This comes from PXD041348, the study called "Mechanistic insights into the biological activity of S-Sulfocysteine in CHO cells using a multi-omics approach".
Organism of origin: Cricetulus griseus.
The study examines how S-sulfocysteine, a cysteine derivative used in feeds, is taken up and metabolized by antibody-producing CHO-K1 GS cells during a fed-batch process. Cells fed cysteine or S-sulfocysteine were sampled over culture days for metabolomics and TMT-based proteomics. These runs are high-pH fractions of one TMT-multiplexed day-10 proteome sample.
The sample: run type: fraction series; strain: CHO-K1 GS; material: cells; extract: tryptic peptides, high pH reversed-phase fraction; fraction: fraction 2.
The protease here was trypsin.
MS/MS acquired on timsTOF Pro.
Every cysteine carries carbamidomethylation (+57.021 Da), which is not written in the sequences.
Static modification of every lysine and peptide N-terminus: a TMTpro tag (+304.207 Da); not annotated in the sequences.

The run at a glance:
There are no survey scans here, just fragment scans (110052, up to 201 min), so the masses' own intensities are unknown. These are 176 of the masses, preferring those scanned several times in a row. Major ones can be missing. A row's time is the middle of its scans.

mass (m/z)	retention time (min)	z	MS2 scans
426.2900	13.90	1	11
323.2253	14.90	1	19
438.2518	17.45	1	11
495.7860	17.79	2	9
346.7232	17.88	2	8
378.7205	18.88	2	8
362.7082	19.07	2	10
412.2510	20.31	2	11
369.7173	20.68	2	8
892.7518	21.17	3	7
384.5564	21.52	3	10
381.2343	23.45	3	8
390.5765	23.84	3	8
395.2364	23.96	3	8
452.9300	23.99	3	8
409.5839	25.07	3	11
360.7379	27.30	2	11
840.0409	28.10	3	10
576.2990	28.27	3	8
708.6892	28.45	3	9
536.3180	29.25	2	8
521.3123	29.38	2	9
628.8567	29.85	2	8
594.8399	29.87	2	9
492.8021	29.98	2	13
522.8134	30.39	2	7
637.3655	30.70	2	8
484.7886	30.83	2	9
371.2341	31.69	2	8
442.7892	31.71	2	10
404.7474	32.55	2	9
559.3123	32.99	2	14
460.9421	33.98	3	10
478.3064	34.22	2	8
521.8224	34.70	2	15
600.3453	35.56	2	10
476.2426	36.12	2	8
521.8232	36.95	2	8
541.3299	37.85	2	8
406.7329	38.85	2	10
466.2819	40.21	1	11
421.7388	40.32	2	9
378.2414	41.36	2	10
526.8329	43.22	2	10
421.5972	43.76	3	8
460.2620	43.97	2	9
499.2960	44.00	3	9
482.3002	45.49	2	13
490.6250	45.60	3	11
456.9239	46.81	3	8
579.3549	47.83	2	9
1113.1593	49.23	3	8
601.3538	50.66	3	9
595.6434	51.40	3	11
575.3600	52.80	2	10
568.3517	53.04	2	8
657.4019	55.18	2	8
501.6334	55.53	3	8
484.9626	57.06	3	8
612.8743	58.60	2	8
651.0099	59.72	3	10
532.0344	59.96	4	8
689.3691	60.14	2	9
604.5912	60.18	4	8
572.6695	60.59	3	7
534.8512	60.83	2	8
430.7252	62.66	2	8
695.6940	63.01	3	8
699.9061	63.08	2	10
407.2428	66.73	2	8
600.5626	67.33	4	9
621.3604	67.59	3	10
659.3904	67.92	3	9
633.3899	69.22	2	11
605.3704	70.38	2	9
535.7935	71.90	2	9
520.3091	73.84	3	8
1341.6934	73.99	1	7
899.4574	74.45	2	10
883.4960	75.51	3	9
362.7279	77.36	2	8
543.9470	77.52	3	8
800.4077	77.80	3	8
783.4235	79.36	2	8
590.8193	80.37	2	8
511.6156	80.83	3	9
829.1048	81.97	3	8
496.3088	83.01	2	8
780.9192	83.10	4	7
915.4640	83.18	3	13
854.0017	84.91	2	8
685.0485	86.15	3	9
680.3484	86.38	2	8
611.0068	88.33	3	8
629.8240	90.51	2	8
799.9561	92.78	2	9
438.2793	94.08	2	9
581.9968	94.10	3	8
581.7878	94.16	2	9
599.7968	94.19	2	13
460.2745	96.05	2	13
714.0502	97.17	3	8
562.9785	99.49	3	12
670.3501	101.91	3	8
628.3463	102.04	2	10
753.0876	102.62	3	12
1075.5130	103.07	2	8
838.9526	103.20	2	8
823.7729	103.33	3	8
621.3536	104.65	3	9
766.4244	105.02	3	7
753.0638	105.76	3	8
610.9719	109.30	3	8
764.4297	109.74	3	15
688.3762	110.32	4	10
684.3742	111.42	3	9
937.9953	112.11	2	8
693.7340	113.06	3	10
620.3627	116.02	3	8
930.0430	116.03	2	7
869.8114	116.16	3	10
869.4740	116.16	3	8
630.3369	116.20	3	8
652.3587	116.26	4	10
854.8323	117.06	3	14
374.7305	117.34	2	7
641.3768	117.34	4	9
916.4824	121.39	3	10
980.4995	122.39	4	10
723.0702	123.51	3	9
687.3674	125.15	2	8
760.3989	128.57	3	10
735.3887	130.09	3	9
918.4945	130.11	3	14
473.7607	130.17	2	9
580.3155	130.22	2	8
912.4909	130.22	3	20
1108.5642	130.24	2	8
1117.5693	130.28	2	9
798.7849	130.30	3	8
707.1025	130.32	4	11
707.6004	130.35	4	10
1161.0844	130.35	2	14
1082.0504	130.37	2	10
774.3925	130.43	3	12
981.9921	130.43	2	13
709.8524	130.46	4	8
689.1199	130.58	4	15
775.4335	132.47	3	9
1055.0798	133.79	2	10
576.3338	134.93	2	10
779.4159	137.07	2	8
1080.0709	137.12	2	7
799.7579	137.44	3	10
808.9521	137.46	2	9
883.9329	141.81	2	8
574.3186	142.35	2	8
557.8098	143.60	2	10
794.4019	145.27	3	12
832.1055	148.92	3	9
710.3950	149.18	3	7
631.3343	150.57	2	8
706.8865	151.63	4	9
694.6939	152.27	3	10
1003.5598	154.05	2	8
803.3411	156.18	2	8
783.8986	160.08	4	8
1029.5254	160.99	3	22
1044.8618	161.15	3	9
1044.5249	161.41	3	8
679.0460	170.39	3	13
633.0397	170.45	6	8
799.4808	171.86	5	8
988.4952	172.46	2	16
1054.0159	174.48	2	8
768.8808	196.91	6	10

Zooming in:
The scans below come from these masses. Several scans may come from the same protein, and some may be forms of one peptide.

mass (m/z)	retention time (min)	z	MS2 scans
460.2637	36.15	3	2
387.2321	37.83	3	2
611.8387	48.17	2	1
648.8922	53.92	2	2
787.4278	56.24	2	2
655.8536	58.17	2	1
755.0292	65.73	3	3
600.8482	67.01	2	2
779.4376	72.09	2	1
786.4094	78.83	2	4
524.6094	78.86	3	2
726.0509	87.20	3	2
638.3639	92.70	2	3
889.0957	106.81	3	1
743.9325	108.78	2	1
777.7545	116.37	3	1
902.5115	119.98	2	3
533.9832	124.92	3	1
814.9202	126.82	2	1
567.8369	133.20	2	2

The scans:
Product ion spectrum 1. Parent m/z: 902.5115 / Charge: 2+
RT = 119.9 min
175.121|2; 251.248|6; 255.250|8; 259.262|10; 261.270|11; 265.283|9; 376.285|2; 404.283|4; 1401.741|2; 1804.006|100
Peak identities:
m/z 175.121: y1+ +R
m/z 404.283: b1+ +V
m/z 376.285: a1+
m/z 1804.006: prec+
Possible identities:
- VPSQLLNTELTER (prob. 0.60)
From: Peroxidasin (Pxdn, G3HBI1), if the peptide is right

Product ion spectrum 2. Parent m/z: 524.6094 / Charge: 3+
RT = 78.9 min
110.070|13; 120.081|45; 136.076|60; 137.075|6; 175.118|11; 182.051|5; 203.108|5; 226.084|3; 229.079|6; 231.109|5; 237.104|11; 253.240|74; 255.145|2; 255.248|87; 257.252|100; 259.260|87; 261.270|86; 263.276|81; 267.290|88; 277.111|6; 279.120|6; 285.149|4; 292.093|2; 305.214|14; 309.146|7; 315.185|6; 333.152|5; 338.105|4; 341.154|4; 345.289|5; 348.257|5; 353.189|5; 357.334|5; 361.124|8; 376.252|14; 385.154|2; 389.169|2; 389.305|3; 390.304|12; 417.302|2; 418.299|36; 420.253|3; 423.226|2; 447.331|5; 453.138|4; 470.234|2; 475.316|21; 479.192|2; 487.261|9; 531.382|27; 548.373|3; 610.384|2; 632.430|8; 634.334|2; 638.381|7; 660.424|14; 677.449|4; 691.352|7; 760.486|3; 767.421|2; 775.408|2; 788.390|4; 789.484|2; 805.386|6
Peak identities:
m/z 175.118: y1+ +R
m/z 487.261: y4+ +NTP
m/z 634.334: y5+ +F
m/z 691.352: y6+ +G
m/z 805.386: y7+ +N
m/z 376.252: b1+ +A
m/z 475.316: b2+ +V
m/z 638.381: b3+ +Y
m/z 767.421: b4+ +E
m/z 255.145: y2-NH3+
m/z 470.234: y4-NH3+
m/z 348.257: a1+
m/z 447.331: a2+
m/z 610.384: a3+
m/z 120.081: Imm-F
m/z 136.076: Imm-Y
m/z 305.214: tag ion
Possible identities:
- AVYENGFNTPR (prob. 0.99)
From: Peroxidasin (Pxdn, G3HBI1)

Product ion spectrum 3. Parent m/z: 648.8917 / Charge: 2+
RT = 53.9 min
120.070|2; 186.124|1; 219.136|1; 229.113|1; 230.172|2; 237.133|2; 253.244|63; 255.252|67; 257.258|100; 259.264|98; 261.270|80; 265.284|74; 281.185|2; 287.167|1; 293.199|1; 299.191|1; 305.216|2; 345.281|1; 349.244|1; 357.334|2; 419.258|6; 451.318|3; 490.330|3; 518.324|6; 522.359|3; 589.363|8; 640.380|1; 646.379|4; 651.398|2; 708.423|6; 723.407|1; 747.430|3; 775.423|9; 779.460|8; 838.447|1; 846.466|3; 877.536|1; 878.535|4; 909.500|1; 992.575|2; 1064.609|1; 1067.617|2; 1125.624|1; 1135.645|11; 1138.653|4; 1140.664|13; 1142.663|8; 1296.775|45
Peak identities:
m/z 451.318: y1+ +K
m/z 522.359: y2+ +A
m/z 651.398: y3+ +E
m/z 708.423: y4+ +G
m/z 779.460: y5+ +A
m/z 878.535: y6+ +V
m/z 419.258: b1+ +N
m/z 518.324: b2+ +V
m/z 589.363: b3+ +A
m/z 646.379: b4+ +G
m/z 775.423: b5+ +E
m/z 846.466: b6+ +A
m/z 490.330: a2+
m/z 747.430: a5+
m/z 640.380: prec-NH3++
m/z 1296.775: prec+
m/z 305.216: tag ion
Possible identities:
- NVAGEAK (prob. 0.90)
From: Peroxidasin (Pxdn, G3HBI1)

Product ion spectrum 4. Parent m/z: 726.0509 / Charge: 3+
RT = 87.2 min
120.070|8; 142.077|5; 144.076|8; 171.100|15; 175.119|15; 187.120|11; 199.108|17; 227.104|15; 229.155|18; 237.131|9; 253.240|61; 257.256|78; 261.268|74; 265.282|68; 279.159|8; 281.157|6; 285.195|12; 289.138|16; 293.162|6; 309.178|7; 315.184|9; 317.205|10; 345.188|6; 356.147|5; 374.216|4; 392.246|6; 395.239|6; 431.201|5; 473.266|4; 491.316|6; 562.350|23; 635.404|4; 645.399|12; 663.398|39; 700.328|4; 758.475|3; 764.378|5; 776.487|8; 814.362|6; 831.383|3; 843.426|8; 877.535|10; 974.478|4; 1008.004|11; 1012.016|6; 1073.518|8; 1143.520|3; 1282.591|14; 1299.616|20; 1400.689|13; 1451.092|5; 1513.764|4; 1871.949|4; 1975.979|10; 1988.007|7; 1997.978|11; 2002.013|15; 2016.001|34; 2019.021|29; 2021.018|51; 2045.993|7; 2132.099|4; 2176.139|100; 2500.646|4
Peak identities:
m/z 175.119: y1+ +R
m/z 279.159: y4++ +ERP
m/z 831.383: y6+ +NC
m/z 1073.518: y8+ +EL
m/z 1299.616: y10+ +PE
m/z 1513.764: y12+ +IT
m/z 843.426: y14++ +AT
m/z 392.246: b1+ +S
m/z 491.316: b2+ +V
m/z 562.350: b3+ +A
m/z 663.398: b4+ +T
m/z 776.487: b5+ +I
m/z 877.535: b6+ +T
m/z 2002.013: b15+
m/z 700.328: y5-NH3+
m/z 814.362: y6-NH3+
m/z 1282.591: y10-NH3+
m/z 645.399: b4-H2O+
m/z 758.475: b5-H2O+
m/z 635.404: a4+
m/z 2176.139: prec+
m/z 356.147: int. PEE
Possible identities:
- SVATITPEELNCERPR (prob. 0.99)
From: Peroxidasin (Pxdn, G3HBI1)

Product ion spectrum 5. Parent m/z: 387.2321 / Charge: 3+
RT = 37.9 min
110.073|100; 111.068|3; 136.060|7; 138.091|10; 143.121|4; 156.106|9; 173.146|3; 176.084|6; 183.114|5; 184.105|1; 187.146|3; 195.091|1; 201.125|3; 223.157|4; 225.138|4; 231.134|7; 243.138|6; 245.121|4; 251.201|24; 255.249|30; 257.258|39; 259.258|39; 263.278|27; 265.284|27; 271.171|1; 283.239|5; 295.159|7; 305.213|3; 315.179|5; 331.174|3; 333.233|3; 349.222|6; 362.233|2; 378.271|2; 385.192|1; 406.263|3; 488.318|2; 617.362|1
Peak identities:
m/z 488.318: y4+
m/z 617.362: y5+ +E
m/z 406.263: b1+ +T
m/z 378.271: a1+
m/z 110.073: Imm-H
m/z 305.213: tag ion
Possible identities:
- THEVTLR (prob. 0.85)
From: Peroxidasin (Pxdn, G3HBI1)

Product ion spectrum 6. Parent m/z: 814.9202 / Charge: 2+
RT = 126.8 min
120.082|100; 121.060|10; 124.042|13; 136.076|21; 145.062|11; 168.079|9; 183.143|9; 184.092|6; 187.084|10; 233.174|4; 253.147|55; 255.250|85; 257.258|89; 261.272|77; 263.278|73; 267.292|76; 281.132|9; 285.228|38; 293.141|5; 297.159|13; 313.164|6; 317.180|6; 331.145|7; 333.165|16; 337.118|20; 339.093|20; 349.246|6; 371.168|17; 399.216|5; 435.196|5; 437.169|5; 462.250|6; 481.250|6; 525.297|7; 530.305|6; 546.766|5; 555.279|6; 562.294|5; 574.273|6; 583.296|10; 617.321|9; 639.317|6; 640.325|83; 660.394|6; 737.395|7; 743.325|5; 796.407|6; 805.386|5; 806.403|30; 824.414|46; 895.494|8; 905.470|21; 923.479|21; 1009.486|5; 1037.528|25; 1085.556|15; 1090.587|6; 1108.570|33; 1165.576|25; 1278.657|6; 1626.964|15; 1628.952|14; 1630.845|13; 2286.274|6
Peak identities:
m/z 525.297: b2+ +GY
m/z 640.325: b3+ +D
m/z 824.414: b5+ +PS
m/z 923.479: b6+ +V
m/z 1037.528: b7+ +N
m/z 1108.570: b8+ +A
m/z 1165.576: b9+ +G
m/z 1278.657: b10+ +I
m/z 905.470: b6-H2O+
m/z 806.403: prec-NH3++
m/z 120.082: Imm-F
m/z 136.076: Imm-Y
Possible identities:
- GYDPSVNAGIFNA (prob. 0.90)
From: Peroxidasin (Pxdn, G3HBI1)

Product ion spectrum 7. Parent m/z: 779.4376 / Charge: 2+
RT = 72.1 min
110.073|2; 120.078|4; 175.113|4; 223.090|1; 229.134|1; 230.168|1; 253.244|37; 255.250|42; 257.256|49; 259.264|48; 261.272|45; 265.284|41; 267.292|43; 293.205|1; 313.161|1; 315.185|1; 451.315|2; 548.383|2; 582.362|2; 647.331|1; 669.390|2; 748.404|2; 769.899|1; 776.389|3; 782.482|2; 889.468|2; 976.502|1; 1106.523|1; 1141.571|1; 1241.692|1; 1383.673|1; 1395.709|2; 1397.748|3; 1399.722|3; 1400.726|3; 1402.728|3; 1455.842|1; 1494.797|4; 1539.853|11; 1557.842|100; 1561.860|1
Peak identities:
m/z 451.315: y1+ +K
m/z 582.362: y2+ +M
m/z 669.390: y3+ +S
m/z 782.482: y4+ +L
m/z 647.331: b3+ +NNN
m/z 776.389: b4+ +E
m/z 889.468: b5+ +L
m/z 976.502: b6+ +S
Possible identities:
- NNNELSMK (prob. 0.90)
From: Peroxidasin (Pxdn, G3HBI1)

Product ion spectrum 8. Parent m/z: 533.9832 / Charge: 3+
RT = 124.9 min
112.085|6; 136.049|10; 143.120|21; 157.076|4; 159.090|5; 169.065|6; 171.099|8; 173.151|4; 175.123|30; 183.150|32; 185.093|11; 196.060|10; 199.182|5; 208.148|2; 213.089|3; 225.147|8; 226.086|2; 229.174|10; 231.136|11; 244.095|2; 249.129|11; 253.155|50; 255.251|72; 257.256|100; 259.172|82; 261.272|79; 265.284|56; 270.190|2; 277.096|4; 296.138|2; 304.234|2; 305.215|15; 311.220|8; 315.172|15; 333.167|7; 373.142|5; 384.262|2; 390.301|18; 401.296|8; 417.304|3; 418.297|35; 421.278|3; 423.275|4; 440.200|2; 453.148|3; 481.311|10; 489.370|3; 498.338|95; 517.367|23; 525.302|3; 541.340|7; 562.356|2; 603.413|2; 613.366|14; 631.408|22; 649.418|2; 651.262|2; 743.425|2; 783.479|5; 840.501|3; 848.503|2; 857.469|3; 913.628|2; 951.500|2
Peak identities:
m/z 498.338: y4+
m/z 613.366: y5+ +D
m/z 783.479: y7+ +GI
m/z 840.501: y8+ +G
m/z 418.297: b1+ +I
m/z 517.367: b2+ +V
m/z 631.408: b3+ +N
m/z 270.190: y2-H2O+
m/z 384.262: y3-NH3+
m/z 481.311: y4-NH3+
m/z 743.425: b4-NH3+
m/z 857.469: b6-NH3+
m/z 390.301: a1+
m/z 489.370: a2+
m/z 603.413: a3+
m/z 305.215: tag ion
Possible identities:
- IVNEGGIDPLLR (prob. 0.99)
From: Peroxidasin (Pxdn, G3HBI1)

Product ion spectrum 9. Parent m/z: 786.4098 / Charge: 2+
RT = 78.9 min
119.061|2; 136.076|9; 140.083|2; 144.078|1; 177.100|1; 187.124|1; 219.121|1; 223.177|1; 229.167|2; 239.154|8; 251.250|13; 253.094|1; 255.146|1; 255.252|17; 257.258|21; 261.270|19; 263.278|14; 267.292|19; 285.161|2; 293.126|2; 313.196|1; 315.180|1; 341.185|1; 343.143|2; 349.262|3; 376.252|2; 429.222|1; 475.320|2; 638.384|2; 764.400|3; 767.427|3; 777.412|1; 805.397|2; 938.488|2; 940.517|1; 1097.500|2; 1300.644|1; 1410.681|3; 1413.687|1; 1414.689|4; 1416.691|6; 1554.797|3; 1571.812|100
The same neutral mass as scan 2, in a different charge state and at about the same time. The peaks in common include that scan's b1+, b2+, b3+, b4+ and y7+.
Peak identities:
m/z 805.397: y7+
m/z 1097.500: y9+ +YE
m/z 376.252: b1+ +A
m/z 475.320: b2+ +V
m/z 638.384: b3+ +Y
m/z 767.427: b4+ +E
m/z 938.488: b6+ +NG
m/z 1300.644: b9+ +FNT
m/z 255.146: y2-NH3+
m/z 777.412: prec-H2O++
m/z 1571.812: prec+
m/z 136.076: Imm-Y
Possible identities:
- AVYENGFNTPR (prob. 0.90)
From: Peroxidasin (Pxdn, G3HBI1)

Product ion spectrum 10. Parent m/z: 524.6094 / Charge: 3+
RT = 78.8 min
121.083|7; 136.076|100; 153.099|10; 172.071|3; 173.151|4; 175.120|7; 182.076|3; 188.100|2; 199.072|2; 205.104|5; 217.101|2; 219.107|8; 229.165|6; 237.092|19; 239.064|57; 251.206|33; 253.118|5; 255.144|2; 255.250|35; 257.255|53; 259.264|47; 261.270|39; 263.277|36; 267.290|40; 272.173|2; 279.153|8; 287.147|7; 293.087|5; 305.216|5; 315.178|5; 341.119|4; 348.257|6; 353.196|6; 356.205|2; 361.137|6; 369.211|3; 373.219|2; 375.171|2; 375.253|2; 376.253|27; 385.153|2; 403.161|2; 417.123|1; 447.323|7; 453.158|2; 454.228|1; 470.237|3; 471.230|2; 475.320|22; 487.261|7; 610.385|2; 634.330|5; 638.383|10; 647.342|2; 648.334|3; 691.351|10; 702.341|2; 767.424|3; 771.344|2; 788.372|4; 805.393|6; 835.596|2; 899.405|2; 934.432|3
Same precursor as scan 2 and at about the same time. The peaks in common include scan 2's b2+, b3+, b4+, y1+, y4+, y5+, y6+ and y7+.
Peak identities:
m/z 175.120: y1+ +R
m/z 272.173: y2+ +P
m/z 373.219: y3+ +T
m/z 487.261: y4+ +N
m/z 634.330: y5+ +F
m/z 691.351: y6+ +G
m/z 805.393: y7+ +N
m/z 934.432: y8+ +E
m/z 376.253: b1+ +A
m/z 475.320: b2+ +V
m/z 638.383: b3+ +Y
m/z 767.424: b4+ +E
m/z 255.144: y2-NH3+
m/z 470.237: y4-NH3+
m/z 788.372: y7-NH3+
m/z 348.257: a1+
m/z 447.323: a2+
m/z 610.385: a3+
m/z 136.076: Imm-Y
m/z 305.216: tag ion
Possible identities:
- AVYENGFNTPR (prob. 0.99)
From: Peroxidasin (Pxdn, G3HBI1)

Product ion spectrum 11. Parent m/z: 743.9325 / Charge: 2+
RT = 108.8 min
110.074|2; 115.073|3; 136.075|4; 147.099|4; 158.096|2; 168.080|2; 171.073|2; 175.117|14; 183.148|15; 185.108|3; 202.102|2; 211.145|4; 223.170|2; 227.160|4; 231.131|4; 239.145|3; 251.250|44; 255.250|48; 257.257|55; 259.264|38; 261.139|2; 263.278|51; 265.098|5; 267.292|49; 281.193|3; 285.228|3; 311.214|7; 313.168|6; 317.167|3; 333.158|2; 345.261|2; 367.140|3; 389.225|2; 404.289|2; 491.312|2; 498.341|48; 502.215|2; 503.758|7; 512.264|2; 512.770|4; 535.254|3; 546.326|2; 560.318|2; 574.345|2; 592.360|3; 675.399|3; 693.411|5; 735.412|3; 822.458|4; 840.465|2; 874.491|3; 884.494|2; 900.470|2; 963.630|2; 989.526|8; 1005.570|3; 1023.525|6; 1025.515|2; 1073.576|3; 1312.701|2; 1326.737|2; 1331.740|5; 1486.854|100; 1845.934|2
Peak identities: none
Possible identities: unknown

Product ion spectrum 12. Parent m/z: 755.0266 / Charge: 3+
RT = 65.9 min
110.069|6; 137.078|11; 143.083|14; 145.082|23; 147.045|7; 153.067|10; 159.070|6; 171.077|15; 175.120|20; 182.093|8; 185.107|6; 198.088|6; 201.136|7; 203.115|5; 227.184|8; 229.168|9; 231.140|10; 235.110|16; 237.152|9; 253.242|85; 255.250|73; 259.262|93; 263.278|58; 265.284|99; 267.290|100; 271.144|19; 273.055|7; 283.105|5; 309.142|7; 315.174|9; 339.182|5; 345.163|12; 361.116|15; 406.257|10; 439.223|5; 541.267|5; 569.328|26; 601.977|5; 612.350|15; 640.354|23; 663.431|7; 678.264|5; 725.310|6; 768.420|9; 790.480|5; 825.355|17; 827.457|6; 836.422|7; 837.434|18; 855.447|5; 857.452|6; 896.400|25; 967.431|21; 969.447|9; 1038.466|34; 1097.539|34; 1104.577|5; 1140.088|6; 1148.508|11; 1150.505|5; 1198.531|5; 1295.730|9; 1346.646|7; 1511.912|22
Peak identities:
m/z 175.120: y1+ +R
m/z 825.355: y6+
m/z 896.400: y7+ +A
m/z 967.431: y8+ +A
m/z 1038.466: y9+ +A
m/z 406.257: b1+ +T
m/z 569.328: b2+ +Y
m/z 640.354: b3+ +A
m/z 768.420: b4+ +Q
m/z 855.447: b5+ +S
m/z 1097.539: b8+ +GNA
m/z 1148.508: y10-H2O+
m/z 837.434: b5-H2O+
m/z 827.457: a5+
Possible identities:
- TYAQSGNAQAAATCEYPR (prob. 0.99)
From: Peroxidasin (Pxdn, G3HBI1)

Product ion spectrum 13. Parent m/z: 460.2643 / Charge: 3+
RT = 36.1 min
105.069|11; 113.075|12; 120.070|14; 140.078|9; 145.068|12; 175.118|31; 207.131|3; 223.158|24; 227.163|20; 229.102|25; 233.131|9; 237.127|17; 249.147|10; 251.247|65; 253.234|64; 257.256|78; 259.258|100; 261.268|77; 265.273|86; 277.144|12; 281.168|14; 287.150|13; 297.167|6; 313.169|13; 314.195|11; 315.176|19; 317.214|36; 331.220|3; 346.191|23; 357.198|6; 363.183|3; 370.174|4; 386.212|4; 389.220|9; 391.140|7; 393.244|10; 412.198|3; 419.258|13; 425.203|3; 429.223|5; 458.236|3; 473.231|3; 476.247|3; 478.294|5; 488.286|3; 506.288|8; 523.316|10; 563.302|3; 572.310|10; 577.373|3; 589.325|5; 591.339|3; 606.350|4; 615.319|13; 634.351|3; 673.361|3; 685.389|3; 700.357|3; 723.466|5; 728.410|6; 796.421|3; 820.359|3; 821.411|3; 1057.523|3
Peak identities:
m/z 175.118: y1+ +R
m/z 331.220: y2+ +R
m/z 419.258: b2+ +GG
m/z 506.288: b3+ +S
m/z 634.351: b4+ +Q
m/z 314.195: y2-NH3+
m/z 429.223: y3-NH3+
m/z 615.319: y5-NH3+
m/z 728.410: y6-NH3+
m/z 488.286: b3-H2O+
m/z 478.294: a3+
m/z 606.350: a4+
Possible identities:
- GGSQLSVDRR (prob. 0.90)
From: Peroxidasin (Pxdn, G3HBI1)

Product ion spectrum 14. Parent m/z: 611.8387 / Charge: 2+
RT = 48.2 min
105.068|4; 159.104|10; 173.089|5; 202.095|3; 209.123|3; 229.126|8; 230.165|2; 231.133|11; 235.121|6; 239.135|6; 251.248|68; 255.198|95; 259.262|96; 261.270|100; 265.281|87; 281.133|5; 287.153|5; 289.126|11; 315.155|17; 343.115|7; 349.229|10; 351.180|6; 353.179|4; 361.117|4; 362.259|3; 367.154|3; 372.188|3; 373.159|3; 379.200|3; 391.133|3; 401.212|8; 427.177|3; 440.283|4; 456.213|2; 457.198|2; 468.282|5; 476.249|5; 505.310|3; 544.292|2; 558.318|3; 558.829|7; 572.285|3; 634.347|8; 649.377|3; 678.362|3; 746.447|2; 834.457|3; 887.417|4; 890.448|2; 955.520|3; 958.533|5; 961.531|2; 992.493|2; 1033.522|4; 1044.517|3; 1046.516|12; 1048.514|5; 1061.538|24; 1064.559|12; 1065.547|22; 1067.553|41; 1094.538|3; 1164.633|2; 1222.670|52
Peak identities:
m/z 476.249: y4+
m/z 634.347: b4+
m/z 834.457: b6+ +LS
m/z 372.188: y3-NH3+
m/z 1222.670: prec+
Possible identities:
- GGSQLSVDR (prob. 0.90)
From: Peroxidasin (Pxdn, G3HBI1)

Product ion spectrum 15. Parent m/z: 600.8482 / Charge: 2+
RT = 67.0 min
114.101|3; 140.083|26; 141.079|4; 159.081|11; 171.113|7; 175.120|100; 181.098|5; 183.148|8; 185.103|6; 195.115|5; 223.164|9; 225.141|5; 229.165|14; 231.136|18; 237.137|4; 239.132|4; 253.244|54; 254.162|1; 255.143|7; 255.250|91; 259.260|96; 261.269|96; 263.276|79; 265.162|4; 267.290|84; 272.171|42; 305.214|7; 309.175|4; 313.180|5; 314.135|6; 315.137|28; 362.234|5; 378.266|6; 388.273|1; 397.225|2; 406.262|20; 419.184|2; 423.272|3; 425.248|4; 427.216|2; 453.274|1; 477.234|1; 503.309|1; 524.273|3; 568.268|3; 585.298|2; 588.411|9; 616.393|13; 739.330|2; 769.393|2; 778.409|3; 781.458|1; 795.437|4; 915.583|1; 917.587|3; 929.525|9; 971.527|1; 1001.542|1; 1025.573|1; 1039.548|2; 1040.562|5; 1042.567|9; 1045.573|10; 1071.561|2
Peak identities:
m/z 175.120: y1+ +R
m/z 272.171: y2+ +P
m/z 585.298: y5+ +PTD
m/z 795.437: y7+ +PL
m/z 406.262: b1+ +T
m/z 503.309: b2+ +P
m/z 616.393: b3+ +L
m/z 929.525: b6+ +PTD
m/z 254.162: y2-H2O+
m/z 255.143: y2-NH3+
m/z 568.268: y5-NH3+
m/z 778.409: y7-NH3+
m/z 378.266: a1+
m/z 588.411: a3+
m/z 314.135: int. PTD
m/z 427.216: int. LPTD
m/z 524.273: int. PLPTD
m/z 305.214: tag ion
Possible identities:
- TPLPTDPR (prob. 0.95)
From: Peroxidasin (Pxdn, G3HBI1)

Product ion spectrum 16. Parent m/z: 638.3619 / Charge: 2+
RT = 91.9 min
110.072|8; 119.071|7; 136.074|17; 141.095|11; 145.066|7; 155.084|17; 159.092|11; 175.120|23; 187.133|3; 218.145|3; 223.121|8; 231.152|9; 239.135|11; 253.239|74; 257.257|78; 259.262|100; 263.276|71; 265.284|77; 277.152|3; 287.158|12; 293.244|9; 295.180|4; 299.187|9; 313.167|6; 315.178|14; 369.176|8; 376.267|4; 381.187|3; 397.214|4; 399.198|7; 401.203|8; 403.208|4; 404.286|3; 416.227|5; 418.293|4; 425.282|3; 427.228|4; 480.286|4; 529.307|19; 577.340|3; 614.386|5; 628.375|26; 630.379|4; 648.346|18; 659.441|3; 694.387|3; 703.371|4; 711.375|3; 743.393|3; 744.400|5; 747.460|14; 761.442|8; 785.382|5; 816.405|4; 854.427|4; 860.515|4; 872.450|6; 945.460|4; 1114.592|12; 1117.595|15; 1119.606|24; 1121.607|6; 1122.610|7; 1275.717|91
Peak identities:
m/z 175.120: y1+ +R
m/z 416.227: y4+ +PGS
m/z 628.375: y6+ +LV
m/z 743.393: y7+ +D
m/z 872.450: y8+ +E
m/z 404.286: b1+ +V
m/z 648.346: b3+ +ED
m/z 761.442: b4+ +L
m/z 860.515: b5+ +V
m/z 399.198: y4-NH3+
m/z 854.427: y8-H2O+
Possible identities:
- VEDLVPGSR (prob. 0.85)
From: Peroxidasin (Pxdn, G3HBI1)

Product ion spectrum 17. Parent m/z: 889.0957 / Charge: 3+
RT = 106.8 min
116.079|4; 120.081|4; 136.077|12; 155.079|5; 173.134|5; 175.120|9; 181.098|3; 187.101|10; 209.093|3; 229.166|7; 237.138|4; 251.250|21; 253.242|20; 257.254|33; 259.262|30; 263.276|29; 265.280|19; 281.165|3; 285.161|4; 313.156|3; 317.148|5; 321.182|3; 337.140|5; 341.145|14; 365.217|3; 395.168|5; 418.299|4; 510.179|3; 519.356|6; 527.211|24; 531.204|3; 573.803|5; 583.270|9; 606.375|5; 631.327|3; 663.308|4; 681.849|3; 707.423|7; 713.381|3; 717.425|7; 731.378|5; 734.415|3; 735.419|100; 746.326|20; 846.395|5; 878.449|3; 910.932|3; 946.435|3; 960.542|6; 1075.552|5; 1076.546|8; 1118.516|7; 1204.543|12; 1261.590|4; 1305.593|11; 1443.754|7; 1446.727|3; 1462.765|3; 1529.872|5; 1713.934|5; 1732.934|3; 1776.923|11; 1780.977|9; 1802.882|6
Peak identities:
m/z 175.120: y1+ +R
m/z 583.270: y4+ +FTC
m/z 746.326: y5+ +Y
m/z 946.435: y7+ +TV
m/z 1204.543: y10+ +SGN
m/z 1305.593: y11+ +T
m/z 418.299: b1+ +I
m/z 519.356: b2+ +T
m/z 606.375: b3+ +S
m/z 735.419: b4+ +E
m/z 960.542: b6+ +PQ
m/z 1075.552: b7+ +D
m/z 1443.754: b11-H2O+
m/z 1802.882: b15-H2O+
m/z 707.423: a4+
m/z 341.145: int. PQD
m/z 527.211: int. PQDAD
m/z 120.081: Imm-F
m/z 136.077: Imm-Y
Possible identities:
- ITSEPQDADVTSGNTVYFTCR (prob. 0.99)
From: Peroxidasin (Pxdn, G3HBI1)

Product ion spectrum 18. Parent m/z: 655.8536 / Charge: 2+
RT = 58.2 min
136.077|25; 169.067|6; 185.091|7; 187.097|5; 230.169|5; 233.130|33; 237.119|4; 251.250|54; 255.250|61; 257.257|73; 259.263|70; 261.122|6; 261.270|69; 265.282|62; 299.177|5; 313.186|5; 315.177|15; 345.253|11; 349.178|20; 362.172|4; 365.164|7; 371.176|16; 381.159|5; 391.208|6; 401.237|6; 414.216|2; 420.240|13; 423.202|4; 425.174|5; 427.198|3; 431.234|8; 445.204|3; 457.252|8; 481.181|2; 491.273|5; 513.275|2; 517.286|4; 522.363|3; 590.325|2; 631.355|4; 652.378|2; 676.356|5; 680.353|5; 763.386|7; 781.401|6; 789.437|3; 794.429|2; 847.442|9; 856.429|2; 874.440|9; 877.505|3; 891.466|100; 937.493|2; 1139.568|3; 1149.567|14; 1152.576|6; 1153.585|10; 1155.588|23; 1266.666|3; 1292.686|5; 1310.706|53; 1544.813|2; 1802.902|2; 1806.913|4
Peak identities:
m/z 431.234: y4+
m/z 631.355: y6+ +TV
m/z 891.466: y8+ +PY
m/z 420.240: b1+ +D
m/z 517.286: b2+ +P
m/z 680.353: b3+ +Y
m/z 781.401: b4+ +T
m/z 937.493: b6+ +VG
m/z 513.275: y5-NH3+
m/z 874.440: y8-NH3+
m/z 763.386: b4-H2O+
m/z 1310.706: prec+
m/z 362.172: int. PYT
m/z 136.077: Imm-Y
Possible identities:
- DPYTVGQAR (prob. 0.99)
From: Peroxidasin (Pxdn, G3HBI1)

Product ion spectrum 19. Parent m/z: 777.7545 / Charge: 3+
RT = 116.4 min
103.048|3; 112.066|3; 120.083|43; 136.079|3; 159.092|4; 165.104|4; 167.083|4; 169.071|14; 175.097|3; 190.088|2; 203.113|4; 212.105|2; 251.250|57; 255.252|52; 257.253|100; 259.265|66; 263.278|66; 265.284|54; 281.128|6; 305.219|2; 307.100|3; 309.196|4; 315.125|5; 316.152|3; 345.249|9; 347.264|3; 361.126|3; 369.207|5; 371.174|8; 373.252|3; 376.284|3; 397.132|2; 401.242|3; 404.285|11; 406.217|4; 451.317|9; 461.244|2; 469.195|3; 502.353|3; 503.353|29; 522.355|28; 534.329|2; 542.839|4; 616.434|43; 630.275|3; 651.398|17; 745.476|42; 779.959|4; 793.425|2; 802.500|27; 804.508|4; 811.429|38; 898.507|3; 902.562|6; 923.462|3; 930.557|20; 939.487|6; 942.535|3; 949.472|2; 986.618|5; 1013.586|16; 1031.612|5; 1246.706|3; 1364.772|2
Peak identities:
m/z 451.317: y1+ +K
m/z 522.355: y2+ +A
m/z 651.398: y3+ +E
m/z 811.429: y4+ +C
m/z 406.217: y4++
m/z 939.487: y5+ +Q
m/z 404.285: b1+ +V
m/z 503.353: b2+ +V
m/z 616.434: b3+ +I
m/z 745.476: b4+ +E
m/z 802.500: b5+ +G
m/z 930.557: b6+ +Q
m/z 1031.612: b7+ +T
m/z 793.425: y4-H2O+
m/z 461.244: y5-H2O++
m/z 1013.586: b7-H2O+
m/z 376.284: a1+
m/z 902.562: a6+
m/z 316.152: int. TVD
m/z 120.083: Imm-F
Possible identities:
- VVIEGQTVDFQCEAK (prob. 0.99)
From: Peroxidasin (Pxdn, G3HBI1)

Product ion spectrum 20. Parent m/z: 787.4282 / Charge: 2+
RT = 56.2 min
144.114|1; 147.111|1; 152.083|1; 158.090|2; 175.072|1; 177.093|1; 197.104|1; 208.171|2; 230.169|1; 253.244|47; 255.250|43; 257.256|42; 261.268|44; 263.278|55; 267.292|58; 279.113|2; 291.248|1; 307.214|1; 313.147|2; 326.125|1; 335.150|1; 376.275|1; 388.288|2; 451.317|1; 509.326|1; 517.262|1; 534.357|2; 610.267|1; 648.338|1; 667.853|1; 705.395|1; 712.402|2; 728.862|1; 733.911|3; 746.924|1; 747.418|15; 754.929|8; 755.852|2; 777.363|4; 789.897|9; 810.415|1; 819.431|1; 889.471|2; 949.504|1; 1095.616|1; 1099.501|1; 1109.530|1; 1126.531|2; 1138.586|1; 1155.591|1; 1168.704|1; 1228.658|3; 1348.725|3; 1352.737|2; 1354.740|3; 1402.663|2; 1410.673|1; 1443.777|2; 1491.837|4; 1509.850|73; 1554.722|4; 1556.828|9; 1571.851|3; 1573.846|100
Peak identities:
m/z 451.317: y1+ +K
m/z 1155.591: y7+
m/z 889.471: b5+
m/z 534.357: y2-CH4SO+
m/z 1138.586: y7-NH3+
m/z 1573.846: prec+
Possible identities:
- NNNELSM[+15.9949]K (prob. 0.90)
From: Peroxidasin (Pxdn, G3HBI1)

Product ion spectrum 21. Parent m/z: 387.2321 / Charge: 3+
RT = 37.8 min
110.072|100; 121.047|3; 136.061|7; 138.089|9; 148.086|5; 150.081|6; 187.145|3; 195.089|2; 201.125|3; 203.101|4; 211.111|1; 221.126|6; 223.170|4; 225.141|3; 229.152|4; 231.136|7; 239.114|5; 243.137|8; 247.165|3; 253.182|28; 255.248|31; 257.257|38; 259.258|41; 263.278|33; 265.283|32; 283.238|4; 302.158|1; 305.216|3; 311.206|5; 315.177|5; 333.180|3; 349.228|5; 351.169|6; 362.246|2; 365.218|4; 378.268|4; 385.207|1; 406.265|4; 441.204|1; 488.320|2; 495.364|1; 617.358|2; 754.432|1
The same precursor as scan 5 and at about the same time. Recurring here: scan 5's b1+, y4+ and y5+.
Peak identities:
m/z 488.320: y4+
m/z 617.358: y5+ +E
m/z 754.432: y6+ +H
m/z 406.265: b1+ +T
m/z 378.268: a1+
m/z 110.072: Imm-H
m/z 305.216: tag ion
Possible identities:
- THEVTLR (prob. 0.80)
From: Peroxidasin (Pxdn, G3HBI1), if the peptide is right

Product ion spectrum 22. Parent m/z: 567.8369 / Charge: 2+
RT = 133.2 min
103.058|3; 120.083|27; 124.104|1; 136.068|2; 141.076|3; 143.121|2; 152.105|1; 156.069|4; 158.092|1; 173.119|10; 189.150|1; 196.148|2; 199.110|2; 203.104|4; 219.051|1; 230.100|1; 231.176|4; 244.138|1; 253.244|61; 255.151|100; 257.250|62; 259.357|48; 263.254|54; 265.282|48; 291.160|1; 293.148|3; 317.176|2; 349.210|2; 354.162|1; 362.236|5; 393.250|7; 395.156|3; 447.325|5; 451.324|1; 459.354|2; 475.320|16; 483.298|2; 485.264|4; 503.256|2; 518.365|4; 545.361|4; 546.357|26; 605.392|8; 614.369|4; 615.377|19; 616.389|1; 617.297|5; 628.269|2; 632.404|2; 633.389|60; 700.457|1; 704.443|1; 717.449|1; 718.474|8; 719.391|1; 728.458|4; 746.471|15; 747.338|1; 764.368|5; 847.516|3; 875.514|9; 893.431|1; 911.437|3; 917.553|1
Peak identities:
m/z 362.236: b1+ +G
m/z 475.320: b2+ +L
m/z 546.357: b3+ +A
m/z 633.389: b4+ +S
m/z 746.471: b5+ +L
m/z 875.514: b6+ +E
m/z 485.264: y4-NH3+
m/z 615.377: b4-H2O+
m/z 728.458: b5-H2O+
m/z 447.325: a2+
m/z 518.365: a3+
m/z 605.392: a4+
m/z 718.474: a5+
m/z 847.516: a6+
Possible identities:
- GLASLEQL (prob. 0.95)
From: Peroxidasin (Pxdn, G3HBI1)

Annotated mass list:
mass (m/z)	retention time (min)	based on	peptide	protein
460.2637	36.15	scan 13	GGSQLSVDRR	Pxdn
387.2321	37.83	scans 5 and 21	THEVTLR	Pxdn
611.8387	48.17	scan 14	GGSQLSVDR	Pxdn
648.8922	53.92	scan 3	NVAGEAK	Pxdn
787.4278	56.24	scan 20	NNNELSM[+15.9949]K	Pxdn
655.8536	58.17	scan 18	DPYTVGQAR	Pxdn
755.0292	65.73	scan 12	TYAQSGNAQAAATCEYPR	Pxdn
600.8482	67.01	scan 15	TPLPTDPR	Pxdn
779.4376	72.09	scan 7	NNNELSMK	Pxdn
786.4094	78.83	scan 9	AVYENGFNTPR	Pxdn
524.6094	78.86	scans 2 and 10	AVYENGFNTPR	Pxdn
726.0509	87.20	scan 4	SVATITPEELNCERPR	Pxdn
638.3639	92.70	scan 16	VEDLVPGSR	Pxdn
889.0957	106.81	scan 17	ITSEPQDADVTSGNTVYFTCR	Pxdn
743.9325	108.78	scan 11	unknown	-
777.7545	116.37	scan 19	VVIEGQTVDFQCEAK	Pxdn
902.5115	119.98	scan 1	VPSQLLNTELTER (uncertain)	Pxdn, if the peptide is right
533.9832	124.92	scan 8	IVNEGGIDPLLR	Pxdn
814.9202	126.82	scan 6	GYDPSVNAGIFNA	Pxdn
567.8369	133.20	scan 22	GLASLEQL	Pxdn

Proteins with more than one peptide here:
- Scans 2, 3, 4, 5, 6, 7, 8, 9, 10, 12, 13, 14, 15, 16, 17, 18, 19, 20 and 22: 16 peptides of Peroxidasin (Pxdn, G3HBI1). These scans cover residues 129-136, 206-223, 229-265, 279-286, 318-331, 378-385, 440-454, 466-475, 663-671, 766-776, 1049-1061, 1105-1116 and 1216-1224 of its 1475 residues. Scans 1 and 21 may belong here too.